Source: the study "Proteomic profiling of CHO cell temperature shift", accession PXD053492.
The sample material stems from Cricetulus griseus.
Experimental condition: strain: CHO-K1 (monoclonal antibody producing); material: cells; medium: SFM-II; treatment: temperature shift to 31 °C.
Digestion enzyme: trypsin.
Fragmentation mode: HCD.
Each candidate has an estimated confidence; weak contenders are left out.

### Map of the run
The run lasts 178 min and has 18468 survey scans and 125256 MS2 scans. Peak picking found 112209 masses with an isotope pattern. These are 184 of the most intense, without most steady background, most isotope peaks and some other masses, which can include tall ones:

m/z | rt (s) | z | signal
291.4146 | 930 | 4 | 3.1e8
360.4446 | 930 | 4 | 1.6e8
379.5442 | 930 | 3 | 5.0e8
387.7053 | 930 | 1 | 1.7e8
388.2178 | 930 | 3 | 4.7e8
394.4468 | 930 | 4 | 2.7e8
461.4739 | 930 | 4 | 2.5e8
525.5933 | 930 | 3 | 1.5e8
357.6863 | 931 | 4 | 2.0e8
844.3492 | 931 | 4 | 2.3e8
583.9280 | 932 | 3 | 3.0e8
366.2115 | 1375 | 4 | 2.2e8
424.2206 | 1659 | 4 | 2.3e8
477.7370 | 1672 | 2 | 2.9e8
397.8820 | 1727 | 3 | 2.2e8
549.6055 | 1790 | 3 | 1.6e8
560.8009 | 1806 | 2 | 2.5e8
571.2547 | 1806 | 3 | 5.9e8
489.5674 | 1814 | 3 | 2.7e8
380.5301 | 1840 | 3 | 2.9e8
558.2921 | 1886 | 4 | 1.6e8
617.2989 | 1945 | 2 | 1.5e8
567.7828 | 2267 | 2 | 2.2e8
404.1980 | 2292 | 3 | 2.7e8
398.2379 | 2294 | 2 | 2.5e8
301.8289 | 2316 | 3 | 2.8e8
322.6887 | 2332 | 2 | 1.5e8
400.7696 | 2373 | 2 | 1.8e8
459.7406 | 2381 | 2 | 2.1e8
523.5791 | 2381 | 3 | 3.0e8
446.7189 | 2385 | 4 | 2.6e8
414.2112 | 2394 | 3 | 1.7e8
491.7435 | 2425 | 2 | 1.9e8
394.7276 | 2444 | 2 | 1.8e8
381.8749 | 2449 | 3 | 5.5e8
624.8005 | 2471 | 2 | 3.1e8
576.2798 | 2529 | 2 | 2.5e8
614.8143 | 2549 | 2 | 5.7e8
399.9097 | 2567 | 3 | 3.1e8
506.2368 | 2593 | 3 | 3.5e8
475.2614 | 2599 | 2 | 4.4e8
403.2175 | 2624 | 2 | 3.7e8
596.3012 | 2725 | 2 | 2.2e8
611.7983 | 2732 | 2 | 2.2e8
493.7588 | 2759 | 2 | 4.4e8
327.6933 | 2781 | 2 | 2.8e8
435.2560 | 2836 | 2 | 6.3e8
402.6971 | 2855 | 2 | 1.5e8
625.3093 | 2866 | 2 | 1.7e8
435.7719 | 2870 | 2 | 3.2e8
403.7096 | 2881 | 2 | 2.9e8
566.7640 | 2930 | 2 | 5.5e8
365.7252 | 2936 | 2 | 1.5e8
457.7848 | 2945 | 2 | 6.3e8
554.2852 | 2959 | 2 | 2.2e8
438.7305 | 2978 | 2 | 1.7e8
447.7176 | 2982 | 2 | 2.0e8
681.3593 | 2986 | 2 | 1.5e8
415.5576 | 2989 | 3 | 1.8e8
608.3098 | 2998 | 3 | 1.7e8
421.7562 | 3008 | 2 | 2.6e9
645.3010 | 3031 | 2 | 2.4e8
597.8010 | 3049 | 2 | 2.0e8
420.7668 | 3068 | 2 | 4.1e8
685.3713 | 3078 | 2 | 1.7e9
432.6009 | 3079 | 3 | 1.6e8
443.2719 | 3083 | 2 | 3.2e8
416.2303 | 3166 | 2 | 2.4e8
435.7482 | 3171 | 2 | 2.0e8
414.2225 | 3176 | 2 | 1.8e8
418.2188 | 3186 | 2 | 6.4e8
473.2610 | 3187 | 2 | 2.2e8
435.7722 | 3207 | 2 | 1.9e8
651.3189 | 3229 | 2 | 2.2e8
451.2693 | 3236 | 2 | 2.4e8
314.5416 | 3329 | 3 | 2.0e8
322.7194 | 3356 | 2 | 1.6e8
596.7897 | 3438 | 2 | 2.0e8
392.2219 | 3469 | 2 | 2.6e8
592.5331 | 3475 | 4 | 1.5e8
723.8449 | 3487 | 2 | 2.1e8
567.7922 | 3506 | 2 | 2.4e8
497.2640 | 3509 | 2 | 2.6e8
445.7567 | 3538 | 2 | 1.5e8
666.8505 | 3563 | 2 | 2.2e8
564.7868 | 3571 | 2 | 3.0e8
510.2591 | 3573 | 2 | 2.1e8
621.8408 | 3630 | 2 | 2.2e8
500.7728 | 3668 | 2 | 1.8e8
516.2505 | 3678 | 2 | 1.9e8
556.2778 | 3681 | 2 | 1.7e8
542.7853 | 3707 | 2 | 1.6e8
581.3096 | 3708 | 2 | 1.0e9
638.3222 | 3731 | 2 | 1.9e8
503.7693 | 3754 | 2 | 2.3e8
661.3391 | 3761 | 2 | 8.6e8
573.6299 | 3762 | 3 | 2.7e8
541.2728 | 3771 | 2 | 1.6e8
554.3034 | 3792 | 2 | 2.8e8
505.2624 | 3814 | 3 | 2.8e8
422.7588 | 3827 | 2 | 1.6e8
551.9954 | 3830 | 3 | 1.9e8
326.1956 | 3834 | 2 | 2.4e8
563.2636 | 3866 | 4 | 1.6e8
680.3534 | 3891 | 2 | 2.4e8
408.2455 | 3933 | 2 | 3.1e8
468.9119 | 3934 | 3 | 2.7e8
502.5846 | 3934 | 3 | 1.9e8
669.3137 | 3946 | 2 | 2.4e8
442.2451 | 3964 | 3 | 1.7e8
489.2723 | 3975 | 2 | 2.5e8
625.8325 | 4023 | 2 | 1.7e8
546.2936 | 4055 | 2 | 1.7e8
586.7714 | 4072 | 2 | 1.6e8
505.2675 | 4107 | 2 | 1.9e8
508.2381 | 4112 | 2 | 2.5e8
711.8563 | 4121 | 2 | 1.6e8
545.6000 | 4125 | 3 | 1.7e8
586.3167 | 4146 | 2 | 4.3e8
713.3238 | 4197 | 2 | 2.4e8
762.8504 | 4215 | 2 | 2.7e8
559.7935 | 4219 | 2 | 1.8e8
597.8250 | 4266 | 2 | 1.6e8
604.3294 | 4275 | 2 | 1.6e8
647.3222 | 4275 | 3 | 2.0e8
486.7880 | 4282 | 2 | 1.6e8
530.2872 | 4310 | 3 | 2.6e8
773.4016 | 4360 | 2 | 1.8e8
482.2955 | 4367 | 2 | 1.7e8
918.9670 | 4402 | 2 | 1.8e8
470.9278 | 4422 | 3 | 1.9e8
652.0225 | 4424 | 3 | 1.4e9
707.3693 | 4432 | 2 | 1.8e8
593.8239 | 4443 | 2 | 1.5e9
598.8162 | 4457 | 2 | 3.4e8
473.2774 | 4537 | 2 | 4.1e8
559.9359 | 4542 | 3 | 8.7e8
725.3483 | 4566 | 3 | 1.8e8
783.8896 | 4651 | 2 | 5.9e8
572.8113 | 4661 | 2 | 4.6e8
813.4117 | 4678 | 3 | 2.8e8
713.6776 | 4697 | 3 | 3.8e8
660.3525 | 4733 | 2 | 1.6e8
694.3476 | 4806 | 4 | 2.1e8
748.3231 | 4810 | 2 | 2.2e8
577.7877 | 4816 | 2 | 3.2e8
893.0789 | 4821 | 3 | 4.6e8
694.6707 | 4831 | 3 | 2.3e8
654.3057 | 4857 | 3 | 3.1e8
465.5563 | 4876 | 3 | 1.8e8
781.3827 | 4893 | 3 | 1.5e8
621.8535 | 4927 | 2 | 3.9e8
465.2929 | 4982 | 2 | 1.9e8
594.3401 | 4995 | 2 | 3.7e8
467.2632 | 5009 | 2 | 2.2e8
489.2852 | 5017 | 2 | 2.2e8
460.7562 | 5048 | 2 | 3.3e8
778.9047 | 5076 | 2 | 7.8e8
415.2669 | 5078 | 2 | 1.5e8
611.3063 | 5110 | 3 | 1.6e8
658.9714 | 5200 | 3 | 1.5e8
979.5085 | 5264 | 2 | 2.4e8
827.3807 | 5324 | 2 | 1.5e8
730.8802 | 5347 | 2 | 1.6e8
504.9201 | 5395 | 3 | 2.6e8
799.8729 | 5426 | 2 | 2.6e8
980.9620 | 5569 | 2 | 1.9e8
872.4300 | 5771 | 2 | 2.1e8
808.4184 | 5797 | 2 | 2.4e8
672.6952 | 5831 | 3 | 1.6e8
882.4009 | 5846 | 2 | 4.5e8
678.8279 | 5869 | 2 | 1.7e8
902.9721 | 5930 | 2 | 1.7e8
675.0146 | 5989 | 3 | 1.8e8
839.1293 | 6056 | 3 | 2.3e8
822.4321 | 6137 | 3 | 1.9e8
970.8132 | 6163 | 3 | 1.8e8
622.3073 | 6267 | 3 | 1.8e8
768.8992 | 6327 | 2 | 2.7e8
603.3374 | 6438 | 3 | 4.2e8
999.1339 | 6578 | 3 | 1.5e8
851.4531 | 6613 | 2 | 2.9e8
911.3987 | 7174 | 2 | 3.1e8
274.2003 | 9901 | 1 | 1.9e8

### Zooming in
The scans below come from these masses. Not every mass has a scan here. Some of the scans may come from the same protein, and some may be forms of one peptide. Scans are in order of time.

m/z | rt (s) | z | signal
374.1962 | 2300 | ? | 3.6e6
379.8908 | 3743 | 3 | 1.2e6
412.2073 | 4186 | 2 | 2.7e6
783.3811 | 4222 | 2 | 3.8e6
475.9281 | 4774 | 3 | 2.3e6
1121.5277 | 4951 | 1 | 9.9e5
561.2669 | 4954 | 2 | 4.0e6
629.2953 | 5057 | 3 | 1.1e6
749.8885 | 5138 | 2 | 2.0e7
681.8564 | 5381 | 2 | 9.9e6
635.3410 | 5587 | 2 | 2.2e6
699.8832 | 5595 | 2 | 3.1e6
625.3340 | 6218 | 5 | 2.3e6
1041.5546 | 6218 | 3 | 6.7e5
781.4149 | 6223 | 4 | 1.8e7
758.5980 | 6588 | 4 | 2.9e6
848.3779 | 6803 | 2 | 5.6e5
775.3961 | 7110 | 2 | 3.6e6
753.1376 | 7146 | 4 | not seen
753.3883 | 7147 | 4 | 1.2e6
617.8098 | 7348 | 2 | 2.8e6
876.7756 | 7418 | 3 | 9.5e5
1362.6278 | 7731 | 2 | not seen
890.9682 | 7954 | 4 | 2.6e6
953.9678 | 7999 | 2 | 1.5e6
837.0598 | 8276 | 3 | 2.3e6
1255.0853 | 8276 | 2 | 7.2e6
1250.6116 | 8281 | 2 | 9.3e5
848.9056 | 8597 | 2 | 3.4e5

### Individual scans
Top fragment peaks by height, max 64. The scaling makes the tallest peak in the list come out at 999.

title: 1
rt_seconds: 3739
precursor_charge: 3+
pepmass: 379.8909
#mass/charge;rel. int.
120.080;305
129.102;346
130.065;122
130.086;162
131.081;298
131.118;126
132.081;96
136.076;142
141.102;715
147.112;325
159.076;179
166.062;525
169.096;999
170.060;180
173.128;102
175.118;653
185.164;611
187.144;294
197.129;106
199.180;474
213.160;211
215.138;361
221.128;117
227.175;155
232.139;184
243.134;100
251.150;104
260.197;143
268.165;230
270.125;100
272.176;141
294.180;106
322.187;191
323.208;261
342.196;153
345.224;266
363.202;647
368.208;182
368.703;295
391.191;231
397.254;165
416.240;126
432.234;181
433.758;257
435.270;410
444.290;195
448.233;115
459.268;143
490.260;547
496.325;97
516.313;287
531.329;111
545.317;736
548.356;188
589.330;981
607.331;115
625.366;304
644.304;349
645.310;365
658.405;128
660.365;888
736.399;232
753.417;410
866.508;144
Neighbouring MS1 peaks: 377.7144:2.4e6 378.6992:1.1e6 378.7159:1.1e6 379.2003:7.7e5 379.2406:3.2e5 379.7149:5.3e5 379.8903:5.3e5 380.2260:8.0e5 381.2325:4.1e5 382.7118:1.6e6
Candidates:
1) GTILQEVHLK (99%)
From: WD repeat-containing protein 11 (Wdr11, A0A9J7FLU1)
Fragment annotation:
753.417 → y6
129.102 → y1-H2O
147.112 → y1
625.366 → y5
131.081 → a2
368.703 → y6-NH3++
433.758 → y7++
736.399 → y6-NH3
368.208 → y6-H2O++
159.076 → b2
397.254 → y3
130.086 → y1-NH3
866.508 → y7
260.197 → y2
496.325 → y4

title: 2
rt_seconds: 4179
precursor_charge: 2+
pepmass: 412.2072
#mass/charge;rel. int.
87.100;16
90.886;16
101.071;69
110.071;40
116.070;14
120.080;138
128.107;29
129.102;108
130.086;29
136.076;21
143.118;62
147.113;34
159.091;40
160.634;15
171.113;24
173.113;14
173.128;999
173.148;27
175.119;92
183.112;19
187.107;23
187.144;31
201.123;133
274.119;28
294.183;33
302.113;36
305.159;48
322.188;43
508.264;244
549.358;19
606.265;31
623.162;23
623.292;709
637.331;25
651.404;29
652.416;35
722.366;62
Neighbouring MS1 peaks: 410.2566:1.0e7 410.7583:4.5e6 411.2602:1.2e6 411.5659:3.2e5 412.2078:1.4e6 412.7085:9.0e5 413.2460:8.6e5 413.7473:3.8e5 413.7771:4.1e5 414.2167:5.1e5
Candidates: no confident match

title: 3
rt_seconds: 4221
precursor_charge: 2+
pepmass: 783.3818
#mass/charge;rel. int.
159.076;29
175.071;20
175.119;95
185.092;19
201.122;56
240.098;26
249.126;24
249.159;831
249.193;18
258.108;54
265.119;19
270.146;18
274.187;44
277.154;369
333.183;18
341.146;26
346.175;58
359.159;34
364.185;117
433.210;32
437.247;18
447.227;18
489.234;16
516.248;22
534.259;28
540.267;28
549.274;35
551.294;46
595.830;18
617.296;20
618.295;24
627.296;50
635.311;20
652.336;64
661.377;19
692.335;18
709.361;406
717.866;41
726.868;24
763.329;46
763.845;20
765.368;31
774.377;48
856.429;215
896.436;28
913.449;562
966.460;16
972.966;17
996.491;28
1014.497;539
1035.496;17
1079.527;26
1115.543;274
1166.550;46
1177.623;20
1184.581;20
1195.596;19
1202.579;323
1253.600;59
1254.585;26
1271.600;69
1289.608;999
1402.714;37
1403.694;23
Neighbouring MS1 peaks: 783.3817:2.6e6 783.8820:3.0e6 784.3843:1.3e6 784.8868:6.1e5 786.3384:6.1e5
Candidates:
1) YLSSTTGFGTNYVR (99%)
From: 3-keto-steroid reductase/17-beta-hydroxysteroid dehydrogenase 7 (Hsd17b7, A0A8C2LZB1)
Fragment annotation:
1289.608 → y12
249.159 → a2
913.449 → y8
1014.497 → y9
709.361 → y6
277.154 → b2
1202.579 → y11
1115.543 → y10
856.429 → y7
364.185 → b3
175.119 → y1
1271.600 → y12-H2O
652.336 → y5
346.175 → b3-H2O
201.122 → int. LS
774.377 → precursor-H2O++
551.294 → y4
274.187 → y2
549.274 → y10-H2O++
433.210 → b4-H2O
159.076 → int. TG
534.259 → b5-H2O
996.491 → y9-H2O
175.071 → int. SS
437.247 → y3

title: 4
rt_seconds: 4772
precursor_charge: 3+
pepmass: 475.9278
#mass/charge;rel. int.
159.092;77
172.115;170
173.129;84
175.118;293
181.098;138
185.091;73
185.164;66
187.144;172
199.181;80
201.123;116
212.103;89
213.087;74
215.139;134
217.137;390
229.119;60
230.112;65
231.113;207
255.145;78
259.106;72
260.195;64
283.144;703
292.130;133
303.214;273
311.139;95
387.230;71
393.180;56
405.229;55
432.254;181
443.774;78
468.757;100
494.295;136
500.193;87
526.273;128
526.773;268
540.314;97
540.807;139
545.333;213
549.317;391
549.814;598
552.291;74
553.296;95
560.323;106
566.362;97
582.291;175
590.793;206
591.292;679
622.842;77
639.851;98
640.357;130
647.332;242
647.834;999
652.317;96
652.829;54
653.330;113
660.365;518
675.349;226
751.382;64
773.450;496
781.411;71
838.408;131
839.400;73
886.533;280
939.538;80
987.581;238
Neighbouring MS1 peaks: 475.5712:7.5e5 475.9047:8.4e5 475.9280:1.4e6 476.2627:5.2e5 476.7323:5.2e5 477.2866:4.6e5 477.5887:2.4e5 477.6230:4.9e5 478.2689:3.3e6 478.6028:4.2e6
Candidates:
1) FYQTLLDLEKR (99%)
From: 3-keto-steroid reductase/17-beta-hydroxysteroid dehydrogenase 7 (Hsd17b7, A0A8C2LZB1)
Fragment annotation:
283.144 → a2
549.814 → y9-NH3++
660.365 → y5
773.450 → y6
549.317 → y9-H2O++
175.118 → y1
886.533 → y7
303.214 → y2
987.581 → y8
545.333 → y4
432.254 → y3
187.144 → int. TL-CO
494.295 → y8++
215.139 → int. TL
292.130 → int. YQ
640.357 → y10++ 13C
201.123 → int. LD-CO
653.330 → b5
639.851 → y10++
311.139 → b2
212.103 → int. QT-H2O
443.774 → y7++
387.230 → y6++
230.112 → int. QT
229.119 → int. LD

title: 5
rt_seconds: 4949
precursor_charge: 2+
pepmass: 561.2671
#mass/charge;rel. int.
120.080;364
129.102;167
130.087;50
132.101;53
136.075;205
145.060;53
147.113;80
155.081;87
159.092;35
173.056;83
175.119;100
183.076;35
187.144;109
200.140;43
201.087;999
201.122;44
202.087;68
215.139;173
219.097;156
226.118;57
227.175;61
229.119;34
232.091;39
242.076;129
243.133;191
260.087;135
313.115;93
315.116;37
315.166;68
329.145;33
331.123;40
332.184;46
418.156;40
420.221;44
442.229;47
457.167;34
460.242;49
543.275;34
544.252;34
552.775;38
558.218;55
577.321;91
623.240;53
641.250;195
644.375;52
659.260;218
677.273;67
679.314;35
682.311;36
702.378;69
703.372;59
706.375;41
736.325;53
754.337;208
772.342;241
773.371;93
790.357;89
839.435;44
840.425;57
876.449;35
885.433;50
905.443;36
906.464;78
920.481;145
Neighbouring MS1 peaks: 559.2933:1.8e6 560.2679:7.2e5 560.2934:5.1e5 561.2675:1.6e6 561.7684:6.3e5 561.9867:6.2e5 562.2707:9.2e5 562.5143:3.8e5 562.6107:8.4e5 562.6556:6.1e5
Candidates:
1) DGSASGTTLLEA (99%)
From: Elongation factor 1-alpha 1 (EEF1A1, P62629)
Fragment annotation:
201.087 → y2-H2O
772.342 → b9-H2O
659.260 → b8-H2O
243.133 → int. LE
215.139 → int. TL
219.097 → y2
260.087 → b3
242.076 → b3-H2O
187.144 → int. TL-CO
313.115 → b4-H2O
790.357 → b9
173.056 → b2
677.273 → b8
227.175 → int. LL
558.218 → b7-H2O
145.060 → a2
885.433 → b10-H2O
332.184 → y3
331.123 → b4
418.156 → b5
232.091 → a3
457.167 → b6-H2O

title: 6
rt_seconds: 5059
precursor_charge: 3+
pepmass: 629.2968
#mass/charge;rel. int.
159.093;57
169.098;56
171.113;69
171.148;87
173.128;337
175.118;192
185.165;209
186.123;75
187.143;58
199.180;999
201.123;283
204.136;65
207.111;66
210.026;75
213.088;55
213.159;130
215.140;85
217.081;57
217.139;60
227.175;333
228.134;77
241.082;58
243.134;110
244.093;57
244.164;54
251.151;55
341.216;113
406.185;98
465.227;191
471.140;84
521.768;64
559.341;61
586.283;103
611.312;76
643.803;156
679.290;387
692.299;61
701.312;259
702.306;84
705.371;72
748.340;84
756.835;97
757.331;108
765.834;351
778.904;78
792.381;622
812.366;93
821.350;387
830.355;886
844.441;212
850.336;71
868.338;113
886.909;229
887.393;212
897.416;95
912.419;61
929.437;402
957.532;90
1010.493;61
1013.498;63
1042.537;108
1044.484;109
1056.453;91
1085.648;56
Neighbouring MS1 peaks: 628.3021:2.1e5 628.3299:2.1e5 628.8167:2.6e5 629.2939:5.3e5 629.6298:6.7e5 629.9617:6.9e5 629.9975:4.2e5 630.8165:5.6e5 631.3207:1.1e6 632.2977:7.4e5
Candidates:
1) LLEEDDELHLC[Carbamidomethyl]LAC[Carbamidomethyl]R (99%)
From: 3-keto-steroid reductase/17-beta-hydroxysteroid dehydrogenase 7 (Hsd17b7, A0A8C2LZB1)
Fragment annotation:
199.180 → a2
830.355 → y13++
792.381 → y6
929.437 → y7
821.350 → y13-H2O++
679.290 → y5
765.834 → y12++
227.175 → b2
701.312 → y11++
886.909 → y14++
175.118 → y1
465.227 → y7++
643.803 → y10++
243.134 → int. LE
757.331 → y12-NH3++
1042.537 → y8
586.283 → y9++
406.185 → y3
756.835 → y12-H2O++
215.140 → int. LE-CO
521.768 → y8++
912.419 → y7-NH3
692.299 → y11-H2O++
251.151 → int. LH

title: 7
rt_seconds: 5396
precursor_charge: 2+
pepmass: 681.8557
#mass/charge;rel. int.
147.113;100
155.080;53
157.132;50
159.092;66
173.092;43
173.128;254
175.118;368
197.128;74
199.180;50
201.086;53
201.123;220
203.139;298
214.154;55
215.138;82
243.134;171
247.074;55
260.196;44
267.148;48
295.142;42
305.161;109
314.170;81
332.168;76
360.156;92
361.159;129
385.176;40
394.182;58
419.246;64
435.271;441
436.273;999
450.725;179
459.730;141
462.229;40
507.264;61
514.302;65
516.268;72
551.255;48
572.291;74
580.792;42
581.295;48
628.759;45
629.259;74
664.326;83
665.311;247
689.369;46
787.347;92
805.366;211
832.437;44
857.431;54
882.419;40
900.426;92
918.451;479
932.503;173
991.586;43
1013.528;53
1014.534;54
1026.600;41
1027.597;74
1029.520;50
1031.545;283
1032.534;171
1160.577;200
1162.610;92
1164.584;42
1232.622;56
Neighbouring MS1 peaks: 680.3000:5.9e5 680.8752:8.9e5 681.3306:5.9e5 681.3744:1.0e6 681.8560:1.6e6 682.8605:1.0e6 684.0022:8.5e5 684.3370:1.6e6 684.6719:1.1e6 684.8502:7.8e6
Candidates:
1) KDGSASGTTLLEAL (70%)
2) something else (30%)
From: Elongation factor 1-alpha 1 (EEF1A1, P62629), if the peptide is right
Fragment annotation:
918.451 → b10
203.139 → y2
1031.545 → b11
805.366 → b9
1160.577 → b12
450.725 → b10-H2O++
459.730 → b10++
314.170 → y3-H2O
516.268 → b11++
507.264 → b11-H2O++
394.182 → b9-H2O++
1014.534 → b11-H2O 13C
1013.528 → b11-H2O
581.295 → b12++ 13C
580.792 → b12++

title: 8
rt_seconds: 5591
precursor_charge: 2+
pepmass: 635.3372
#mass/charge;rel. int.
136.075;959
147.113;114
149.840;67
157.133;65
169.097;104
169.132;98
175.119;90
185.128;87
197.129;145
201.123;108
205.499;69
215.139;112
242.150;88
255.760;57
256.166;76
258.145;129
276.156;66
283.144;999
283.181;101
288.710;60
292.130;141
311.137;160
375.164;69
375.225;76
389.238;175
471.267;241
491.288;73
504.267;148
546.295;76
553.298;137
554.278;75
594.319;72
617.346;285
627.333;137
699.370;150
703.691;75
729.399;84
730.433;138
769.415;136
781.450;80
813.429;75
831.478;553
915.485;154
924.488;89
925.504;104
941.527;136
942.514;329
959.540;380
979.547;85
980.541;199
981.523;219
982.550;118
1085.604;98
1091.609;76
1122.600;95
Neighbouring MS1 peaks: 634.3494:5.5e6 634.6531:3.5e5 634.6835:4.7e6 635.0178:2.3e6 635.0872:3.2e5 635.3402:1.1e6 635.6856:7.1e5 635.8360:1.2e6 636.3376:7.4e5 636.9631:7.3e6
Compared with scan 4, the neutral mass is about 156.10 Da lighter. Recurring here: scan 4's b2. Shifted by that mass: that scan's y2 to 147.113 (y1 here), y3 to 276.156 (y2 here), y4 to 389.238 (y3 here), y5 to 504.267 (y4 here), y6 to 617.346 (y5 here).
Candidates:
1) FYQTLLDLEK (99%)
From: 3-keto-steroid reductase/17-beta-hydroxysteroid dehydrogenase 7 (Hsd17b7, A0A8C2LZB1)
Fragment annotation:
283.144 → a2
136.075 → imm Y
831.478 → y7
959.540 → y8
942.514 → y8-NH3
617.346 → y5
471.267 → y8-H2O++
389.238 → y3
311.137 → b2
504.267 → y4
197.129 → int. TL-H2O
292.130 → int. YQ
730.433 → y6
553.298 → y9-NH3++
941.527 → y8-H2O
258.145 → y2-H2O
147.113 → y1
215.139 → int. TL
1122.600 → y9
276.156 → y2

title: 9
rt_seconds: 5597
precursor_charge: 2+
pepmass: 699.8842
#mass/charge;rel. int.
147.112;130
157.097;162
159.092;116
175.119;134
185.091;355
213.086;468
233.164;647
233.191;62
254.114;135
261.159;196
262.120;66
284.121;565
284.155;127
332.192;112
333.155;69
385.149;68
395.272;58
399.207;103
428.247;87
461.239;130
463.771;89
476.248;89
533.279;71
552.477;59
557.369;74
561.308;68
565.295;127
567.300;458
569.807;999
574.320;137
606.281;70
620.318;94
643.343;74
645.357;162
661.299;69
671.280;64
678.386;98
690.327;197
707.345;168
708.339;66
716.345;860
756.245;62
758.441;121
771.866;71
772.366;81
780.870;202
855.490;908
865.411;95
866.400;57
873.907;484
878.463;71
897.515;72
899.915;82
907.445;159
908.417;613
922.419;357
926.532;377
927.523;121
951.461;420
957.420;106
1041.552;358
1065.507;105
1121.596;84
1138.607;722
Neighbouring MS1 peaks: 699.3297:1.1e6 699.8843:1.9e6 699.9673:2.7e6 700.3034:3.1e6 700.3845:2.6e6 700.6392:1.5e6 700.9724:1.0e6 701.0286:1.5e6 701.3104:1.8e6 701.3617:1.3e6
Candidates:
1) LFPDAPLALEANK (99%)
From: Interleukin enhancer-binding factor 3 isoform X1 (Ilf3, A0A9J7FV24)
Fragment annotation:
569.807 → y11++
855.490 → y8
1138.607 → b11
233.164 → a2
284.121 → int. PDA
926.532 → y9
1041.552 → y10
261.159 → b2
645.357 → y6
574.320 → y5
147.112 → y1
461.239 → y4
565.295 → int. PDAPLA
758.441 → y7
332.192 → y3
463.771 → y9++
428.247 → y8++
1121.596 → y11-NH3
643.343 → y12++

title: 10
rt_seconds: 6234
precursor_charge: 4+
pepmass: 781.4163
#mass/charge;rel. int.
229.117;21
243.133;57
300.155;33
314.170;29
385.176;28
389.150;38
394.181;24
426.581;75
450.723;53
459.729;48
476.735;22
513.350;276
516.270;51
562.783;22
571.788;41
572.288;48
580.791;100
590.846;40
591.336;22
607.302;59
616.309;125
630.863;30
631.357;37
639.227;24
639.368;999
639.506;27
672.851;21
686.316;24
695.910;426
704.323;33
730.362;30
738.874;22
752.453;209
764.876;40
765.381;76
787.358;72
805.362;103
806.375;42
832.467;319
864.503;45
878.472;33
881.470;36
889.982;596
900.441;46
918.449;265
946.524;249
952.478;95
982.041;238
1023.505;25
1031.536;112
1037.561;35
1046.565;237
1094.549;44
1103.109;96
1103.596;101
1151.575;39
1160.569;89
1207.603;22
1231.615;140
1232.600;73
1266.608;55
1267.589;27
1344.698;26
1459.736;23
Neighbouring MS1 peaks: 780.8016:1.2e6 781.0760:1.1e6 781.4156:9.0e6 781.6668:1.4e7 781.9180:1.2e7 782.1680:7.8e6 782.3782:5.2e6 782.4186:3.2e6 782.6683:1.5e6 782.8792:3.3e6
Candidates:
1) KDGSASGTTLLEALDC[Carbamidomethyl]ILPPTRPTDKPLR (90%)
From: Elongation factor 1-alpha 1 (EEF1A1, P62629)
Fragment annotation:
639.368 → y11++
889.982 → y15++
695.910 → y12++
832.467 → y14++
513.350 → y4
918.449 → b10
946.524 → y16++
982.041 → y17++
1046.565 → y18++
752.453 → y13++
1231.615 → b13
616.309 → b13++
1031.536 → b11
805.362 → b9
580.791 → b12++
1103.109 → y19++
1160.569 → b12
426.581 → y11+++
787.358 → b9-H2O
607.302 → b13-H2O++
243.133 → int. LE
450.723 → b10-H2O++
516.270 → b11++
459.729 → b10++
572.288 → b12-H2O++ 13C
900.441 → b10-H2O
571.788 → b12-H2O++
590.846 → y10++
389.150 → int. LDC[Carbamidomethyl]
631.357 → y16+++
881.470 → y15-NH3++
1037.561 → y18-H2O++
704.323 → b8
300.155 → int. ALD
730.362 → b15++
314.170 → int. LEA
1344.698 → b14
394.181 → b9-H2O++
686.316 → b8-H2O
1459.736 → b15
672.851 → b14++
229.117 → int. LD

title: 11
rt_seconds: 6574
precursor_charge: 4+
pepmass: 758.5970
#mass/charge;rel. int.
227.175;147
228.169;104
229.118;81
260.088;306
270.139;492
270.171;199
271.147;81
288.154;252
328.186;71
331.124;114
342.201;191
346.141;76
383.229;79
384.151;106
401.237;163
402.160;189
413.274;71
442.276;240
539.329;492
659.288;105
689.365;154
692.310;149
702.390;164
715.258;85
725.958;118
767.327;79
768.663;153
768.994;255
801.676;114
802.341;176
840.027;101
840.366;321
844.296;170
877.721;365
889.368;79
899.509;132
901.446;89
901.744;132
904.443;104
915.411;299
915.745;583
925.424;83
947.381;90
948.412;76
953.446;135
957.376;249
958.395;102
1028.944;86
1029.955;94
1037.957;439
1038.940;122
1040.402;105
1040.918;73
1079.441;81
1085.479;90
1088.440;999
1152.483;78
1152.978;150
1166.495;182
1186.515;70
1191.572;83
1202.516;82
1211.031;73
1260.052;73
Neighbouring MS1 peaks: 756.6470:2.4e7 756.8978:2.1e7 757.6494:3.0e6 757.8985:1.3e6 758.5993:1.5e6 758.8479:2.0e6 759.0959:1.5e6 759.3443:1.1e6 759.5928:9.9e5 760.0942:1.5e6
Candidates:
1) SGDAAIVDM[Oxidation]LSGKPM[Oxidation]C[Carbamidomethyl]VESFSDYPPLGR (90%)
From: a variant or close relative of Elongation factor 1-alpha 1 (EEF1A1, P62629)
Fragment annotation:
539.329 → y5
260.088 → b3
442.276 → y4
270.171 → y5++
402.160 → b5
702.390 → y6
331.124 → b4
384.151 → b5-H2O
904.443 → y8

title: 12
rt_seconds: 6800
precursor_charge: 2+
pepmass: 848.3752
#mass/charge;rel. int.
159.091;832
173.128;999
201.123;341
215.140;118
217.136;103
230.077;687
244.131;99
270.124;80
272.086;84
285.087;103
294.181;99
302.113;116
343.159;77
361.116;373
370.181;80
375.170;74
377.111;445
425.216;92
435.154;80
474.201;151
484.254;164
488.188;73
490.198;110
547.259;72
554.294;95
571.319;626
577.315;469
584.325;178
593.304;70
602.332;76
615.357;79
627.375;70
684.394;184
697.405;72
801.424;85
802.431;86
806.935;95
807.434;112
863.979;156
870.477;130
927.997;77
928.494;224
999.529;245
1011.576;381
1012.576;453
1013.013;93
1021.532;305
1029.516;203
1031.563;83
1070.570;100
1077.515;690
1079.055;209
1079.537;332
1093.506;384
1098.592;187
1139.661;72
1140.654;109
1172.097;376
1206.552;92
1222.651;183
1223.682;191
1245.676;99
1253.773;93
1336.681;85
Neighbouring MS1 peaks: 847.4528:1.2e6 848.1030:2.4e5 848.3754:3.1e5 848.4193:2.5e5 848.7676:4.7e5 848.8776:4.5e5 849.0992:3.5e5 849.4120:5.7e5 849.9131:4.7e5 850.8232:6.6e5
Candidates:
1) DNMLEPSANM[Oxidation]PWFK (60%)
2) DNM[Oxidation]LEPSANMPWFK (5%)
3) something else (35%)
From: Elongation factor 1-alpha 1 (EEF1A1, P62629), if the peptide is right
Fragment annotation (first sequence):
159.091 → imm W
230.077 → b2
577.315 → y4
1093.506 → y9
361.116 → b3
1029.516 → y9-CH4SO
474.201 → b4
294.181 → y2
547.259 → y9++

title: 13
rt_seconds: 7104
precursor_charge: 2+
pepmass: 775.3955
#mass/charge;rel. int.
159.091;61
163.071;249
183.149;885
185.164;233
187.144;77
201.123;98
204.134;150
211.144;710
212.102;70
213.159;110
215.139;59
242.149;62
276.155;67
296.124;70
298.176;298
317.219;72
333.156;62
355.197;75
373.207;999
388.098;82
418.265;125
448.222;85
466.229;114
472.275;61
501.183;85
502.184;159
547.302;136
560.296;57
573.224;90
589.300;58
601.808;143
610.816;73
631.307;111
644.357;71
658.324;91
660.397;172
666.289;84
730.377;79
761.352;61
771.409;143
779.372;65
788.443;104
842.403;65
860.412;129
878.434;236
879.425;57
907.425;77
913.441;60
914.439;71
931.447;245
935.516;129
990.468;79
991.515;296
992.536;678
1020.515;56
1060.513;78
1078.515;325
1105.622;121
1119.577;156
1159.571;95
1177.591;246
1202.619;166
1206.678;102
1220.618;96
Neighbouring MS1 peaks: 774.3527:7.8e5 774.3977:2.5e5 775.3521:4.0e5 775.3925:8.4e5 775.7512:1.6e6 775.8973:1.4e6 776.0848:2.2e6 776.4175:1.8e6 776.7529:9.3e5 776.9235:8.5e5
Candidates:
1) IGYNPDTVAFVPISG (99%)
From: Elongation factor 1-alpha 1 (EEF1A1, P62629)
Fragment annotation:
373.207 → y4
1078.515 → b10
298.176 → int. PIS
163.071 → y2
1177.591 → b11
931.447 → b9
860.412 → b8
631.307 → int. PDTVAF
1159.571 → b11-H2O
448.222 → b4
1060.513 → b10-H2O
355.197 → y4-H2O
276.155 → y3
842.403 → b8-H2O
472.275 → y5
761.352 → b7
913.441 → b9-H2O

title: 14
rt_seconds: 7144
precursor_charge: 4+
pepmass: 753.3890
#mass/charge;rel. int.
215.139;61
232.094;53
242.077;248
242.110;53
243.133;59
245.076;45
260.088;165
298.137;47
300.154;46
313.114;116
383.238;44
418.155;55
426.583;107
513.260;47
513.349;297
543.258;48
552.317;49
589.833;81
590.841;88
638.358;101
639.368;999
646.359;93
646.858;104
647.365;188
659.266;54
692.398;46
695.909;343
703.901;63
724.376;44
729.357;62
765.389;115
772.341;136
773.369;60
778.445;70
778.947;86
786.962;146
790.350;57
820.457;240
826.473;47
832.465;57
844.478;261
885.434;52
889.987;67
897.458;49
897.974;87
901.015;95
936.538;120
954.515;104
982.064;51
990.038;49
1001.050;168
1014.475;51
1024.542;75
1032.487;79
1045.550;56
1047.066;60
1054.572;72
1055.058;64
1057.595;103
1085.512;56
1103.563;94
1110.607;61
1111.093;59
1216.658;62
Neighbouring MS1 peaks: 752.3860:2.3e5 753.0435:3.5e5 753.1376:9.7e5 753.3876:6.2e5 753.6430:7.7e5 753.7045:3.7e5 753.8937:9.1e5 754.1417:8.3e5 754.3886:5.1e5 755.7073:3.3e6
Candidates: none found

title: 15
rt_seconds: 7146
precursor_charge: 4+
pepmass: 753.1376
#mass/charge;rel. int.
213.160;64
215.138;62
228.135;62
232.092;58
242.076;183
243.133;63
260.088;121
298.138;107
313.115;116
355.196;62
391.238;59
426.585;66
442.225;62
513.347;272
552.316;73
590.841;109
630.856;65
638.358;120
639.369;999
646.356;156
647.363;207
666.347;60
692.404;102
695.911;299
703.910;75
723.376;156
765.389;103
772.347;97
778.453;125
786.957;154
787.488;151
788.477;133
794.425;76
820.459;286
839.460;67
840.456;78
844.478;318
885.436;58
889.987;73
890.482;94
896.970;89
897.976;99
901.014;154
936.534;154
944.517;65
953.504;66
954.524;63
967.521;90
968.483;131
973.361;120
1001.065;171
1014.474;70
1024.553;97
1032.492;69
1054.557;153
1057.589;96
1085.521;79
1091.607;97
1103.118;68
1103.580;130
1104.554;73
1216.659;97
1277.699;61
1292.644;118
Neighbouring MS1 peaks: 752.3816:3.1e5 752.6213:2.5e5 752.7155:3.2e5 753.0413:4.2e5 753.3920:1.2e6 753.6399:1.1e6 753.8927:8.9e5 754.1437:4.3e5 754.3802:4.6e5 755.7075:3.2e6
Candidates:
1) DGSASGN[Deamidated]TLLEALDC[Carbamidomethyl]ILPPTRPTDKPLR at M+1 (75%)
2) DGSASGNTLLEALDC[Carbamidomethyl]ILPPTRPTDKPLR at M+2 (15%)
From: a variant or close relative of Elongation factor 1-alpha 1 (EEF1A1, P62629)
Fragment annotation (first sequence):
639.369 → y11++
695.911 → y12++
513.347 → y4
242.076 → b3-H2O
260.088 → b3
313.115 → b4-H2O
590.841 → y10++
890.482 → y15++ 13C
889.987 → y15++
1103.118 → y19++
426.585 → y11+++
630.856 → y11-NH3++
232.092 → a3

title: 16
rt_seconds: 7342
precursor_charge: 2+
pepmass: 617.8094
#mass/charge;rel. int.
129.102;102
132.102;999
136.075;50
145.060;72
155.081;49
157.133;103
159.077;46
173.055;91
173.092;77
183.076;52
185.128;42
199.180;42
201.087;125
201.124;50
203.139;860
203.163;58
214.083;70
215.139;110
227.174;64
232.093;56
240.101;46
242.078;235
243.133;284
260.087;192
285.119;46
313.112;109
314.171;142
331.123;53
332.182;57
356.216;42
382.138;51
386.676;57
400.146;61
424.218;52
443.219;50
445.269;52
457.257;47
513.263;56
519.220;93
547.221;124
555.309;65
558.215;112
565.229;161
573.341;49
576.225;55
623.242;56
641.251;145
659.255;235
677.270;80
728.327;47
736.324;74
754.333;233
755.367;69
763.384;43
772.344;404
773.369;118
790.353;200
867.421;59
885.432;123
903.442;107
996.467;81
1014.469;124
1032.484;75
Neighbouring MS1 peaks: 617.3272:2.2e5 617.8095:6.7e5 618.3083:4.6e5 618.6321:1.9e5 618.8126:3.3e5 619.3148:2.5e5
Compared with scan 5, this peptide measures about 113.08 Da heavier. Recurring here: that scan's b2, b3, b4, b8 and b9. Shifted by that mass: that scan's y2 to 332.182 (y3 here), y3 to 445.269 (y4 here).
Candidates:
1) DGSASGTTLLEAL (99%)
From: Elongation factor 1-alpha 1 (EEF1A1, P62629)
Fragment annotation:
132.102 → y1
203.139 → y2
772.344 → b9-H2O
243.133 → int. LE
242.078 → b3-H2O
659.255 → b8-H2O
790.353 → b9
260.087 → b3
314.171 → y3-H2O
201.087 → int. EA
1014.469 → b11-H2O
885.432 → b10-H2O
558.215 → b7-H2O
215.139 → int. TL
313.112 → b4-H2O
903.442 → b10
173.055 → b2
677.270 → b8
173.092 → int. EA-CO
1032.484 → b11
145.060 → a2
227.174 → int. LL
400.146 → b5-H2O
332.182 → y3
232.093 → a3
576.225 → b7
331.123 → b4
183.076 → int. EA-H2O
445.269 → y4
159.077 → int. SA
199.180 → int. LL-CO
356.216 → int. LLE
185.128 → y2-H2O

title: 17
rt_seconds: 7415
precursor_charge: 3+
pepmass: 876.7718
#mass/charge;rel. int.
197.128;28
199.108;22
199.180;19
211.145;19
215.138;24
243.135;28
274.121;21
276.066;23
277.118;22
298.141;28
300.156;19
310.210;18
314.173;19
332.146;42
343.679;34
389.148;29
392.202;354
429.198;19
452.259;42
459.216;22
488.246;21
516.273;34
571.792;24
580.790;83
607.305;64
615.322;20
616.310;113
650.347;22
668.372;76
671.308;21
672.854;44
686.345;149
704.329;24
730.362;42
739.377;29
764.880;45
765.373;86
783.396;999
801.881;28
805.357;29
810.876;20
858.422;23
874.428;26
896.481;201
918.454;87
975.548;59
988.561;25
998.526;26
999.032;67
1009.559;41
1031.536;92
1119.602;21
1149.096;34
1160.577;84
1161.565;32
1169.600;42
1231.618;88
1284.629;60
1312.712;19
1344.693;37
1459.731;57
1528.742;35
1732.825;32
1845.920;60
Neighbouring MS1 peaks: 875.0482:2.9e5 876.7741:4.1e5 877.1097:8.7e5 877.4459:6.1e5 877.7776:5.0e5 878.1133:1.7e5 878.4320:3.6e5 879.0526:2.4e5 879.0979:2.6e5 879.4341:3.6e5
Relative to scan 10, the neutral mass is about 494.34 Da lighter. Shared peaks include that scan's b12, b12++, b13, b13++, b14, b14++, b15 and b15++. Moved by the same mass, divided by the ion's charge: that scan's y10++ to 343.679 (y6++ here), y11++ to 392.202 (y7++ here).
Candidates:
1) KDGSASGTTLLEALDC[Carbamidomethyl]ILPPTRPTD (99%)
From: Elongation factor 1-alpha 1 (EEF1A1, P62629)
Fragment annotation:
783.396 → y7
392.202 → y7++
896.481 → y8
686.345 → y6
616.310 → b13++
1031.536 → b11
1231.618 → b13
918.454 → b10
1160.577 → b12
580.790 → b12++
607.305 → b13-H2O++
1845.920 → b18
1284.629 → y11
1459.731 → b15
672.854 → b14++
452.259 → int. PPTR
332.146 → y3
730.362 → b15++
1169.600 → y10
1009.559 → y9
1344.693 → b14
343.679 → y6++
1149.096 → b22++
516.273 → b11++
1732.825 → b17
389.148 → int. LDC[Carbamidomethyl]
805.357 → b9
197.128 → int. TL-H2O
243.135 → int. LE
801.881 → b16-NH3++
215.138 → int. TL
704.329 → b8
571.792 → b12-H2O++
276.066 → int. DC[Carbamidomethyl]
858.422 → b17-NH3++
459.216 → b5
199.108 → int. PT
488.246 → y4
274.121 → int. C[Carbamidomethyl]I
314.173 → int. LEA
300.156 → int. ALD
429.198 → int. EALD
211.145 → int. LP

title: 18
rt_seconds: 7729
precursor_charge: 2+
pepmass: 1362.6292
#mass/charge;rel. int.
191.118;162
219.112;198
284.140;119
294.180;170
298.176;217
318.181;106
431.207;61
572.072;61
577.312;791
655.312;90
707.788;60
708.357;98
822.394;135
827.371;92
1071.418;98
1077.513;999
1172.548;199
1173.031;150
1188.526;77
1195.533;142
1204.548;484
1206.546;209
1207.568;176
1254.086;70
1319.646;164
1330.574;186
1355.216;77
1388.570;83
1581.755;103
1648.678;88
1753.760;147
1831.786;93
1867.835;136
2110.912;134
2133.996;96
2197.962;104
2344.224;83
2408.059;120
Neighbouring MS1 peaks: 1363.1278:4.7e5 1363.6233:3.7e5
Candidates:
1) AFVPISGWNGDNM[Oxidation]LEPSANMPWFK (70%)
2) AFVPISGW[Oxidation]NGDNMLEPSANMPWFK (15%)
3) AFVP[Oxidation]ISGWNGDNMLEPSANMPWFK (5%)
From: Elongation factor 1-alpha 1 (EEF1A1, P62629)
Fragment annotation (first sequence):
1077.513 → y9
577.312 → y4
298.176 → int. PIS
1206.546 → y10
219.112 → b2
294.180 → y2
1319.646 → y11
191.118 → a2
1195.533 → y21-NH3++
822.394 → y6
284.140 → int. PW
318.181 → b3
708.357 → y5
655.312 → int. PISGWN
431.207 → int. PWF

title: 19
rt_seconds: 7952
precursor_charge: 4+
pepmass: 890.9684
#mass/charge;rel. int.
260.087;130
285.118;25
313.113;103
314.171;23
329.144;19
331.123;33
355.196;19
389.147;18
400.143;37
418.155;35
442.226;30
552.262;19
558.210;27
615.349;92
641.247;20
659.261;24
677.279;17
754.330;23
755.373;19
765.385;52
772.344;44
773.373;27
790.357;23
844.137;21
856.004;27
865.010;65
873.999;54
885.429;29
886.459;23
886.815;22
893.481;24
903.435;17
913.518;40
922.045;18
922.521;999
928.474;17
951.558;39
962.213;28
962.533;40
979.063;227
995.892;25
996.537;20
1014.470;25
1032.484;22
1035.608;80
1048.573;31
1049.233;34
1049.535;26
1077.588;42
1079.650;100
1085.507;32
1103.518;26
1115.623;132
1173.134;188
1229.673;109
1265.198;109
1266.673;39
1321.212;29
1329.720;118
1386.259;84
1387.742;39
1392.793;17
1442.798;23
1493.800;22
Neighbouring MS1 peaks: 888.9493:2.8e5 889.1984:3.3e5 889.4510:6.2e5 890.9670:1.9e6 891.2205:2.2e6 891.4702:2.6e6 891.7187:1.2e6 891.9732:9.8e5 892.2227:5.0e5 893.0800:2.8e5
Against scan 16, this peptide measures about 2326.24 Da heavier. Shared peaks include scan 16's b3, b4, b8, b9, b10 and b11.
Candidates:
1) DGSASGTTLLEALDC[Carbamidomethyl]ILPPTRPTDKPLRLPLQD (99%)
From: Elongation factor 1-alpha 1 (EEF1A1, P62629)
Fragment annotation:
922.521 → y16++
979.063 → y17++
1173.134 → y20++
1115.623 → y19++
260.087 → b3
1329.720 → y23++
1229.673 → y21++
1265.198 → y22++
313.113 → b4-H2O
1079.650 → y9
615.349 → y16+++
1386.259 → y24++
1035.608 → y18++
873.999 → y15++
772.344 → b9-H2O
1077.588 → y29+++
913.518 → y16-H2O++
951.558 → y8
400.143 → b5-H2O
418.155 → b5
331.123 → b4
1085.507 → b12-H2O
1048.573 → y28+++
442.226 → int. PTDK
1321.212 → y23-NH3++
885.429 → b10-H2O
962.213 → y25+++
558.210 → b7-H2O
1103.518 → b12
995.892 → y26+++
1014.470 → b11-H2O
659.261 → b8-H2O
1442.798 → y25++
314.171 → int. LEA
790.357 → b9
886.459 → precursor-H2O++++
886.815 → y23+++
1032.484 → b11
389.147 → int. LDC[Carbamidomethyl]
1392.793 → y12
903.435 → b10
677.279 → b8

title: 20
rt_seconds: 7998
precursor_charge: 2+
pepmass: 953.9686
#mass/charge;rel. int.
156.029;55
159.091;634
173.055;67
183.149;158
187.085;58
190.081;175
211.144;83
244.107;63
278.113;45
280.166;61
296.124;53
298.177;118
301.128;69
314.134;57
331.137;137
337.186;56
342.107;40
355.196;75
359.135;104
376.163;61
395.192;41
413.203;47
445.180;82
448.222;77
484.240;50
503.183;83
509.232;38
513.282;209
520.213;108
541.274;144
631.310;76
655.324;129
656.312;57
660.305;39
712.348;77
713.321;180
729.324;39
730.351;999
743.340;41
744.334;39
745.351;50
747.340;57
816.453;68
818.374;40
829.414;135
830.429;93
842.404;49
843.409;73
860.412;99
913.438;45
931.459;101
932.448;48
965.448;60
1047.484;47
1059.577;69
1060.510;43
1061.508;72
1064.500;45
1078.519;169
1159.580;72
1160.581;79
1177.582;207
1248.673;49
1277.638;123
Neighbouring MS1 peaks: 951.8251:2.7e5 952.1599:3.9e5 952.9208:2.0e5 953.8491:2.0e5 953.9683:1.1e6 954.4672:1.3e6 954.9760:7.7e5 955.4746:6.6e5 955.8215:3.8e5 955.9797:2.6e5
Relative to scan 13, this peptide measures about 357.15 Da heavier. Shared peaks include scan 13's b4, b8, b9, b10 and b11. Moved by the same mass: that scan's y2 to 520.213 (y5 here), y4 to 730.351 (y7 here), y5 to 829.414 (y8 here).
Candidates:
1) IGYNPDTVAFVPISGWNG (99%)
From: Elongation factor 1-alpha 1 (EEF1A1, P62629)
Fragment annotation:
730.351 → y7
159.091 → imm W
1177.582 → b11
713.321 → y7-NH3
190.081 → y2
1078.519 → b10
183.149 → int. PI-CO
541.274 → int. PISGW
331.137 → int. SGW
829.414 → y8
298.177 → int. PIS
520.213 → y5
359.135 → y3-NH3
931.459 → b9
860.412 → b8
211.144 → int. PI
503.183 → y5-NH3
445.180 → int. SGWN
1160.581 → b11-NH3
448.222 → b4
712.348 → y7-H2O
631.310 → int. PDTVAF
355.196 → int. PISG
1061.508 → b10-NH3
1159.580 → b11-H2O
301.128 → int. WN
173.055 → y2-NH3
244.107 → int. GW
280.166 → int. PIS-H2O
376.163 → y3
314.134 → int. PDT
296.124 → int. PDT-H2O
484.240 → int. PDTVA
842.404 → b8-H2O
413.203 → int. PDTV
913.438 → b9-H2O
278.113 → int. YN
1060.510 → b10-H2O
743.340 → b7-H2O
660.305 → b6
744.334 → b7-NH3

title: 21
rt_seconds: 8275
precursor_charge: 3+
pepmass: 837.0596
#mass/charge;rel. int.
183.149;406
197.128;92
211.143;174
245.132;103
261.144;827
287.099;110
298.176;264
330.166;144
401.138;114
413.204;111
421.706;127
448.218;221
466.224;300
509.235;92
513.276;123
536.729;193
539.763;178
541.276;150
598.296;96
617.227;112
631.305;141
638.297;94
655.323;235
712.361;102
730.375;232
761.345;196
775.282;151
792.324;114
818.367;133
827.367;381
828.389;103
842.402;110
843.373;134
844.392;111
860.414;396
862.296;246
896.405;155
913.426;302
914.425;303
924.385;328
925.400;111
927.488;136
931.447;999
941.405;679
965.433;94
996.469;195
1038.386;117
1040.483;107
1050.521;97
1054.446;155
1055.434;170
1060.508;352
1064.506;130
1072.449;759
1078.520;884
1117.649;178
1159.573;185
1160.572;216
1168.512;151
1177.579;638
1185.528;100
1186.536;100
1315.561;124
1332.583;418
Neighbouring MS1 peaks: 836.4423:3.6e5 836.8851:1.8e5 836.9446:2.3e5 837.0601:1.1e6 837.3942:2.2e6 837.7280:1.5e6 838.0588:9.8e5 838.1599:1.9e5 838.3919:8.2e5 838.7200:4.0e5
Relative to scan 20, this peptide measures about 602.23 Da heavier. Recurring here: scan 20's b4, b8, b9, b10 and b11. Shifted by that mass: that scan's y2 to 792.324 (y7 here), y7 to 1332.583 (y12 here).
Candidates:
1) IGYNPDTVAFVPISGWNGDNMLE (90%)
From: Elongation factor 1-alpha 1 (EEF1A1, P62629)
Fragment annotation:
931.447 → b9
1078.520 → b10
261.144 → y2
1177.579 → b11
1332.583 → y12
183.149 → int. PI-CO
860.414 → b8
1060.508 → b10-H2O
914.425 → b9-NH3
298.176 → int. PIS
448.218 → b4
1160.572 → b11-NH3
761.345 → b7
1159.573 → b11-H2O
211.143 → int. PI
775.282 → y7-NH3
541.276 → int. PISGW
631.305 → int. PDTVAF
1315.561 → y12-NH3
792.324 → y7
401.138 → int. NGDN
413.204 → int. PDTV
842.402 → b8-H2O
287.099 → int. NGD
245.132 → int. ML
1050.521 → a10
197.128 → int. VP

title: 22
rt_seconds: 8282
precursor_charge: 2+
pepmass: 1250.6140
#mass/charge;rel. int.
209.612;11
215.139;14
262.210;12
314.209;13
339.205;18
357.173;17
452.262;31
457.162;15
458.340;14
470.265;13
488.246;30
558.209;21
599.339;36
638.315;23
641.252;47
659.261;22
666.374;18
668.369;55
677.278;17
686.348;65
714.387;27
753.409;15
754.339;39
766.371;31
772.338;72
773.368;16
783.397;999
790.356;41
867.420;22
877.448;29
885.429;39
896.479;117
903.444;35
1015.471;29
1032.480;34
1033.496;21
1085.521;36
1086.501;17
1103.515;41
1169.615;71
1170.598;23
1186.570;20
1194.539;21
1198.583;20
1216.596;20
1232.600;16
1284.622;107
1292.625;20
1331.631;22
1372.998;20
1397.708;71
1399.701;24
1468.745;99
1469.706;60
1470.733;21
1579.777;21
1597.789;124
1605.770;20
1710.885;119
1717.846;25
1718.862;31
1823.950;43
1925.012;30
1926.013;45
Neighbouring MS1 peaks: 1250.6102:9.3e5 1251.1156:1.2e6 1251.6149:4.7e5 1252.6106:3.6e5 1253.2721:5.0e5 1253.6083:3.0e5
Against scan 17, the neutral mass is about 128.08 Da lighter. Shared peaks include scan 17's y4, y6, y7, y8, y10 and y11. Moved by the same mass: that scan's b9 to 677.278 (b8 here), b10 to 790.356 (b9 here), b11 to 903.444 (b10 here), b12 to 1032.480 (b11 here), b13 to 1103.515 (b12 here).
Candidates:
1) DGSASGTTLLEALDC[Carbamidomethyl]ILPPTRPTD (99%)
From: Elongation factor 1-alpha 1 (EEF1A1, P62629)
Fragment annotation:
783.397 → y7
1597.789 → y14
1710.885 → y15
896.479 → y8
1284.622 → y11
1468.745 → y13
772.338 → b9-H2O
1397.708 → y12
1169.615 → y10
686.348 → y6
1926.013 → y17 13C
1823.950 → y16
790.356 → b9
1103.515 → b12
885.429 → b10-H2O
1085.521 → b12-H2O
903.444 → b10
1032.480 → b11
766.371 → y7-NH3
1718.862 → b17 13C
452.262 → int. PPTR
1925.012 → y17
488.246 → y4
1717.846 → b17
1331.631 → b14
659.261 → b8-H2O
558.209 → b7-H2O
1579.777 → y14-H2O
1216.596 → b13
1198.583 → b13-H2O
677.278 → b8
457.162 → b6-H2O
215.139 → int. TL

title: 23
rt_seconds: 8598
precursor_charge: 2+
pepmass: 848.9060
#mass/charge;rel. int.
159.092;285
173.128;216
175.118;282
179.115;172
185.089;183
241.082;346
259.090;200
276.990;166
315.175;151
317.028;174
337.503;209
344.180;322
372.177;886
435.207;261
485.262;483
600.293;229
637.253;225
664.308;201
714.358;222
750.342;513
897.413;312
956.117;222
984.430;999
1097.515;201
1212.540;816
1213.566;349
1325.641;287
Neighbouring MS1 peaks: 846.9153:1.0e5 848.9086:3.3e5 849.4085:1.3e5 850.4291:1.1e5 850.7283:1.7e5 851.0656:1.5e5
Candidates:
1) [Acetyl]-SEILDLSFLSDMER (99%)
From: Synaptotagmin-like protein 4 (Sytl4, A0A061HYJ0)
Fragment annotation:
984.430 → y8
372.177 → b3
1212.540 → y10
750.342 → y6
485.262 → b4
241.082 → b2-H2O
344.180 → a3
897.413 → y7
1325.641 → y11
175.118 → y1
435.207 → y3
600.293 → b5
637.253 → y5
1097.515 → y9
259.090 → b2

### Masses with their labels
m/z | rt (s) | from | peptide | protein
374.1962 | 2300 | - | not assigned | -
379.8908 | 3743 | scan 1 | GTILQEVHLK | Wdr11
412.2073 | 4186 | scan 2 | not assigned | -
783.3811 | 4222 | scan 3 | YLSSTTGFGTNYVR | Hsd17b7
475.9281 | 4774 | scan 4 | FYQTLLDLEKR | Hsd17b7
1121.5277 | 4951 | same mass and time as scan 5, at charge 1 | DGSASGTTLLEA | EEF1A1
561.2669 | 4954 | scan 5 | DGSASGTTLLEA | EEF1A1
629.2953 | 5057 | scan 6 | LLEEDDELHLC[Carbamidomethyl]LAC[Carbamidomethyl]R | Hsd17b7
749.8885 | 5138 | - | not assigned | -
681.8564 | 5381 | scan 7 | KDGSASGTTLLEAL (uncertain) | EEF1A1, if the peptide is right
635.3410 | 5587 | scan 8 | FYQTLLDLEK | Hsd17b7
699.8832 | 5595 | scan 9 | LFPDAPLALEANK | Ilf3
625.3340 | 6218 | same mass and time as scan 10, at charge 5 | KDGSASGTTLLEALDC[Carbamidomethyl]ILPPTRPTDKPLR | EEF1A1
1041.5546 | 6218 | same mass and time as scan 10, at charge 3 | KDGSASGTTLLEALDC[Carbamidomethyl]ILPPTRPTDKPLR | EEF1A1
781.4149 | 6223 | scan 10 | KDGSASGTTLLEALDC[Carbamidomethyl]ILPPTRPTDKPLR | EEF1A1
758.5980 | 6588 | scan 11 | SGDAAIVDM[Oxidation]LSGKPM[Oxidation]C[Carbamidomethyl]VESFSDYPPLGR | a variant or close relative of EEF1A1
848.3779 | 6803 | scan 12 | DNMLEPSANM[Oxidation]PWFK (uncertain) | EEF1A1, if the peptide is right
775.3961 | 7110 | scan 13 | IGYNPDTVAFVPISG | EEF1A1
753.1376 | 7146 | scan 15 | DGSASGN[Deamidated]TLLEALDC[Carbamidomethyl]ILPPTRPTDKPLR at M+1 (uncertain) | a variant or close relative of EEF1A1
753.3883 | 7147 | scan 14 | not assigned | -
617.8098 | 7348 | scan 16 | DGSASGTTLLEAL | EEF1A1
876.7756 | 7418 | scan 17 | KDGSASGTTLLEALDC[Carbamidomethyl]ILPPTRPTD | EEF1A1
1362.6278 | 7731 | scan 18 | AFVPISGWNGDNM[Oxidation]LEPSANMPWFK (site uncertain) | EEF1A1
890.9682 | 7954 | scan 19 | DGSASGTTLLEALDC[Carbamidomethyl]ILPPTRPTDKPLRLPLQD | EEF1A1
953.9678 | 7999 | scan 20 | IGYNPDTVAFVPISGWNG | EEF1A1
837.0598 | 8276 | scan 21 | IGYNPDTVAFVPISGWNGDNMLE | EEF1A1
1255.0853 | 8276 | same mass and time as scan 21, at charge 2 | IGYNPDTVAFVPISGWNGDNMLE | EEF1A1
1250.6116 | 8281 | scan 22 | DGSASGTTLLEALDC[Carbamidomethyl]ILPPTRPTD | EEF1A1
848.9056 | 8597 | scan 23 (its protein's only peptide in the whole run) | [Acetyl]-SEILDLSFLSDMER | Sytl4 (rests on one peptide)

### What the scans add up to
- Scans 3, 4, 6 and 8: 4 peptides of 3-keto-steroid reductase/17-beta-hydroxysteroid dehydrogenase 7 (Hsd17b7, A0A8C2LZB1). These scans cover residues 22-36, 285-298 and 312-322 of its 334 residues.
- Scans 5, 10, 11, 13, 15, 16, 17, 18, 19, 20, 21 and 22: 12 peptides of Elongation factor 1-alpha 1 (EEF1A1, P62629) or of its close relatives. Scans 7 and 12 may belong here too.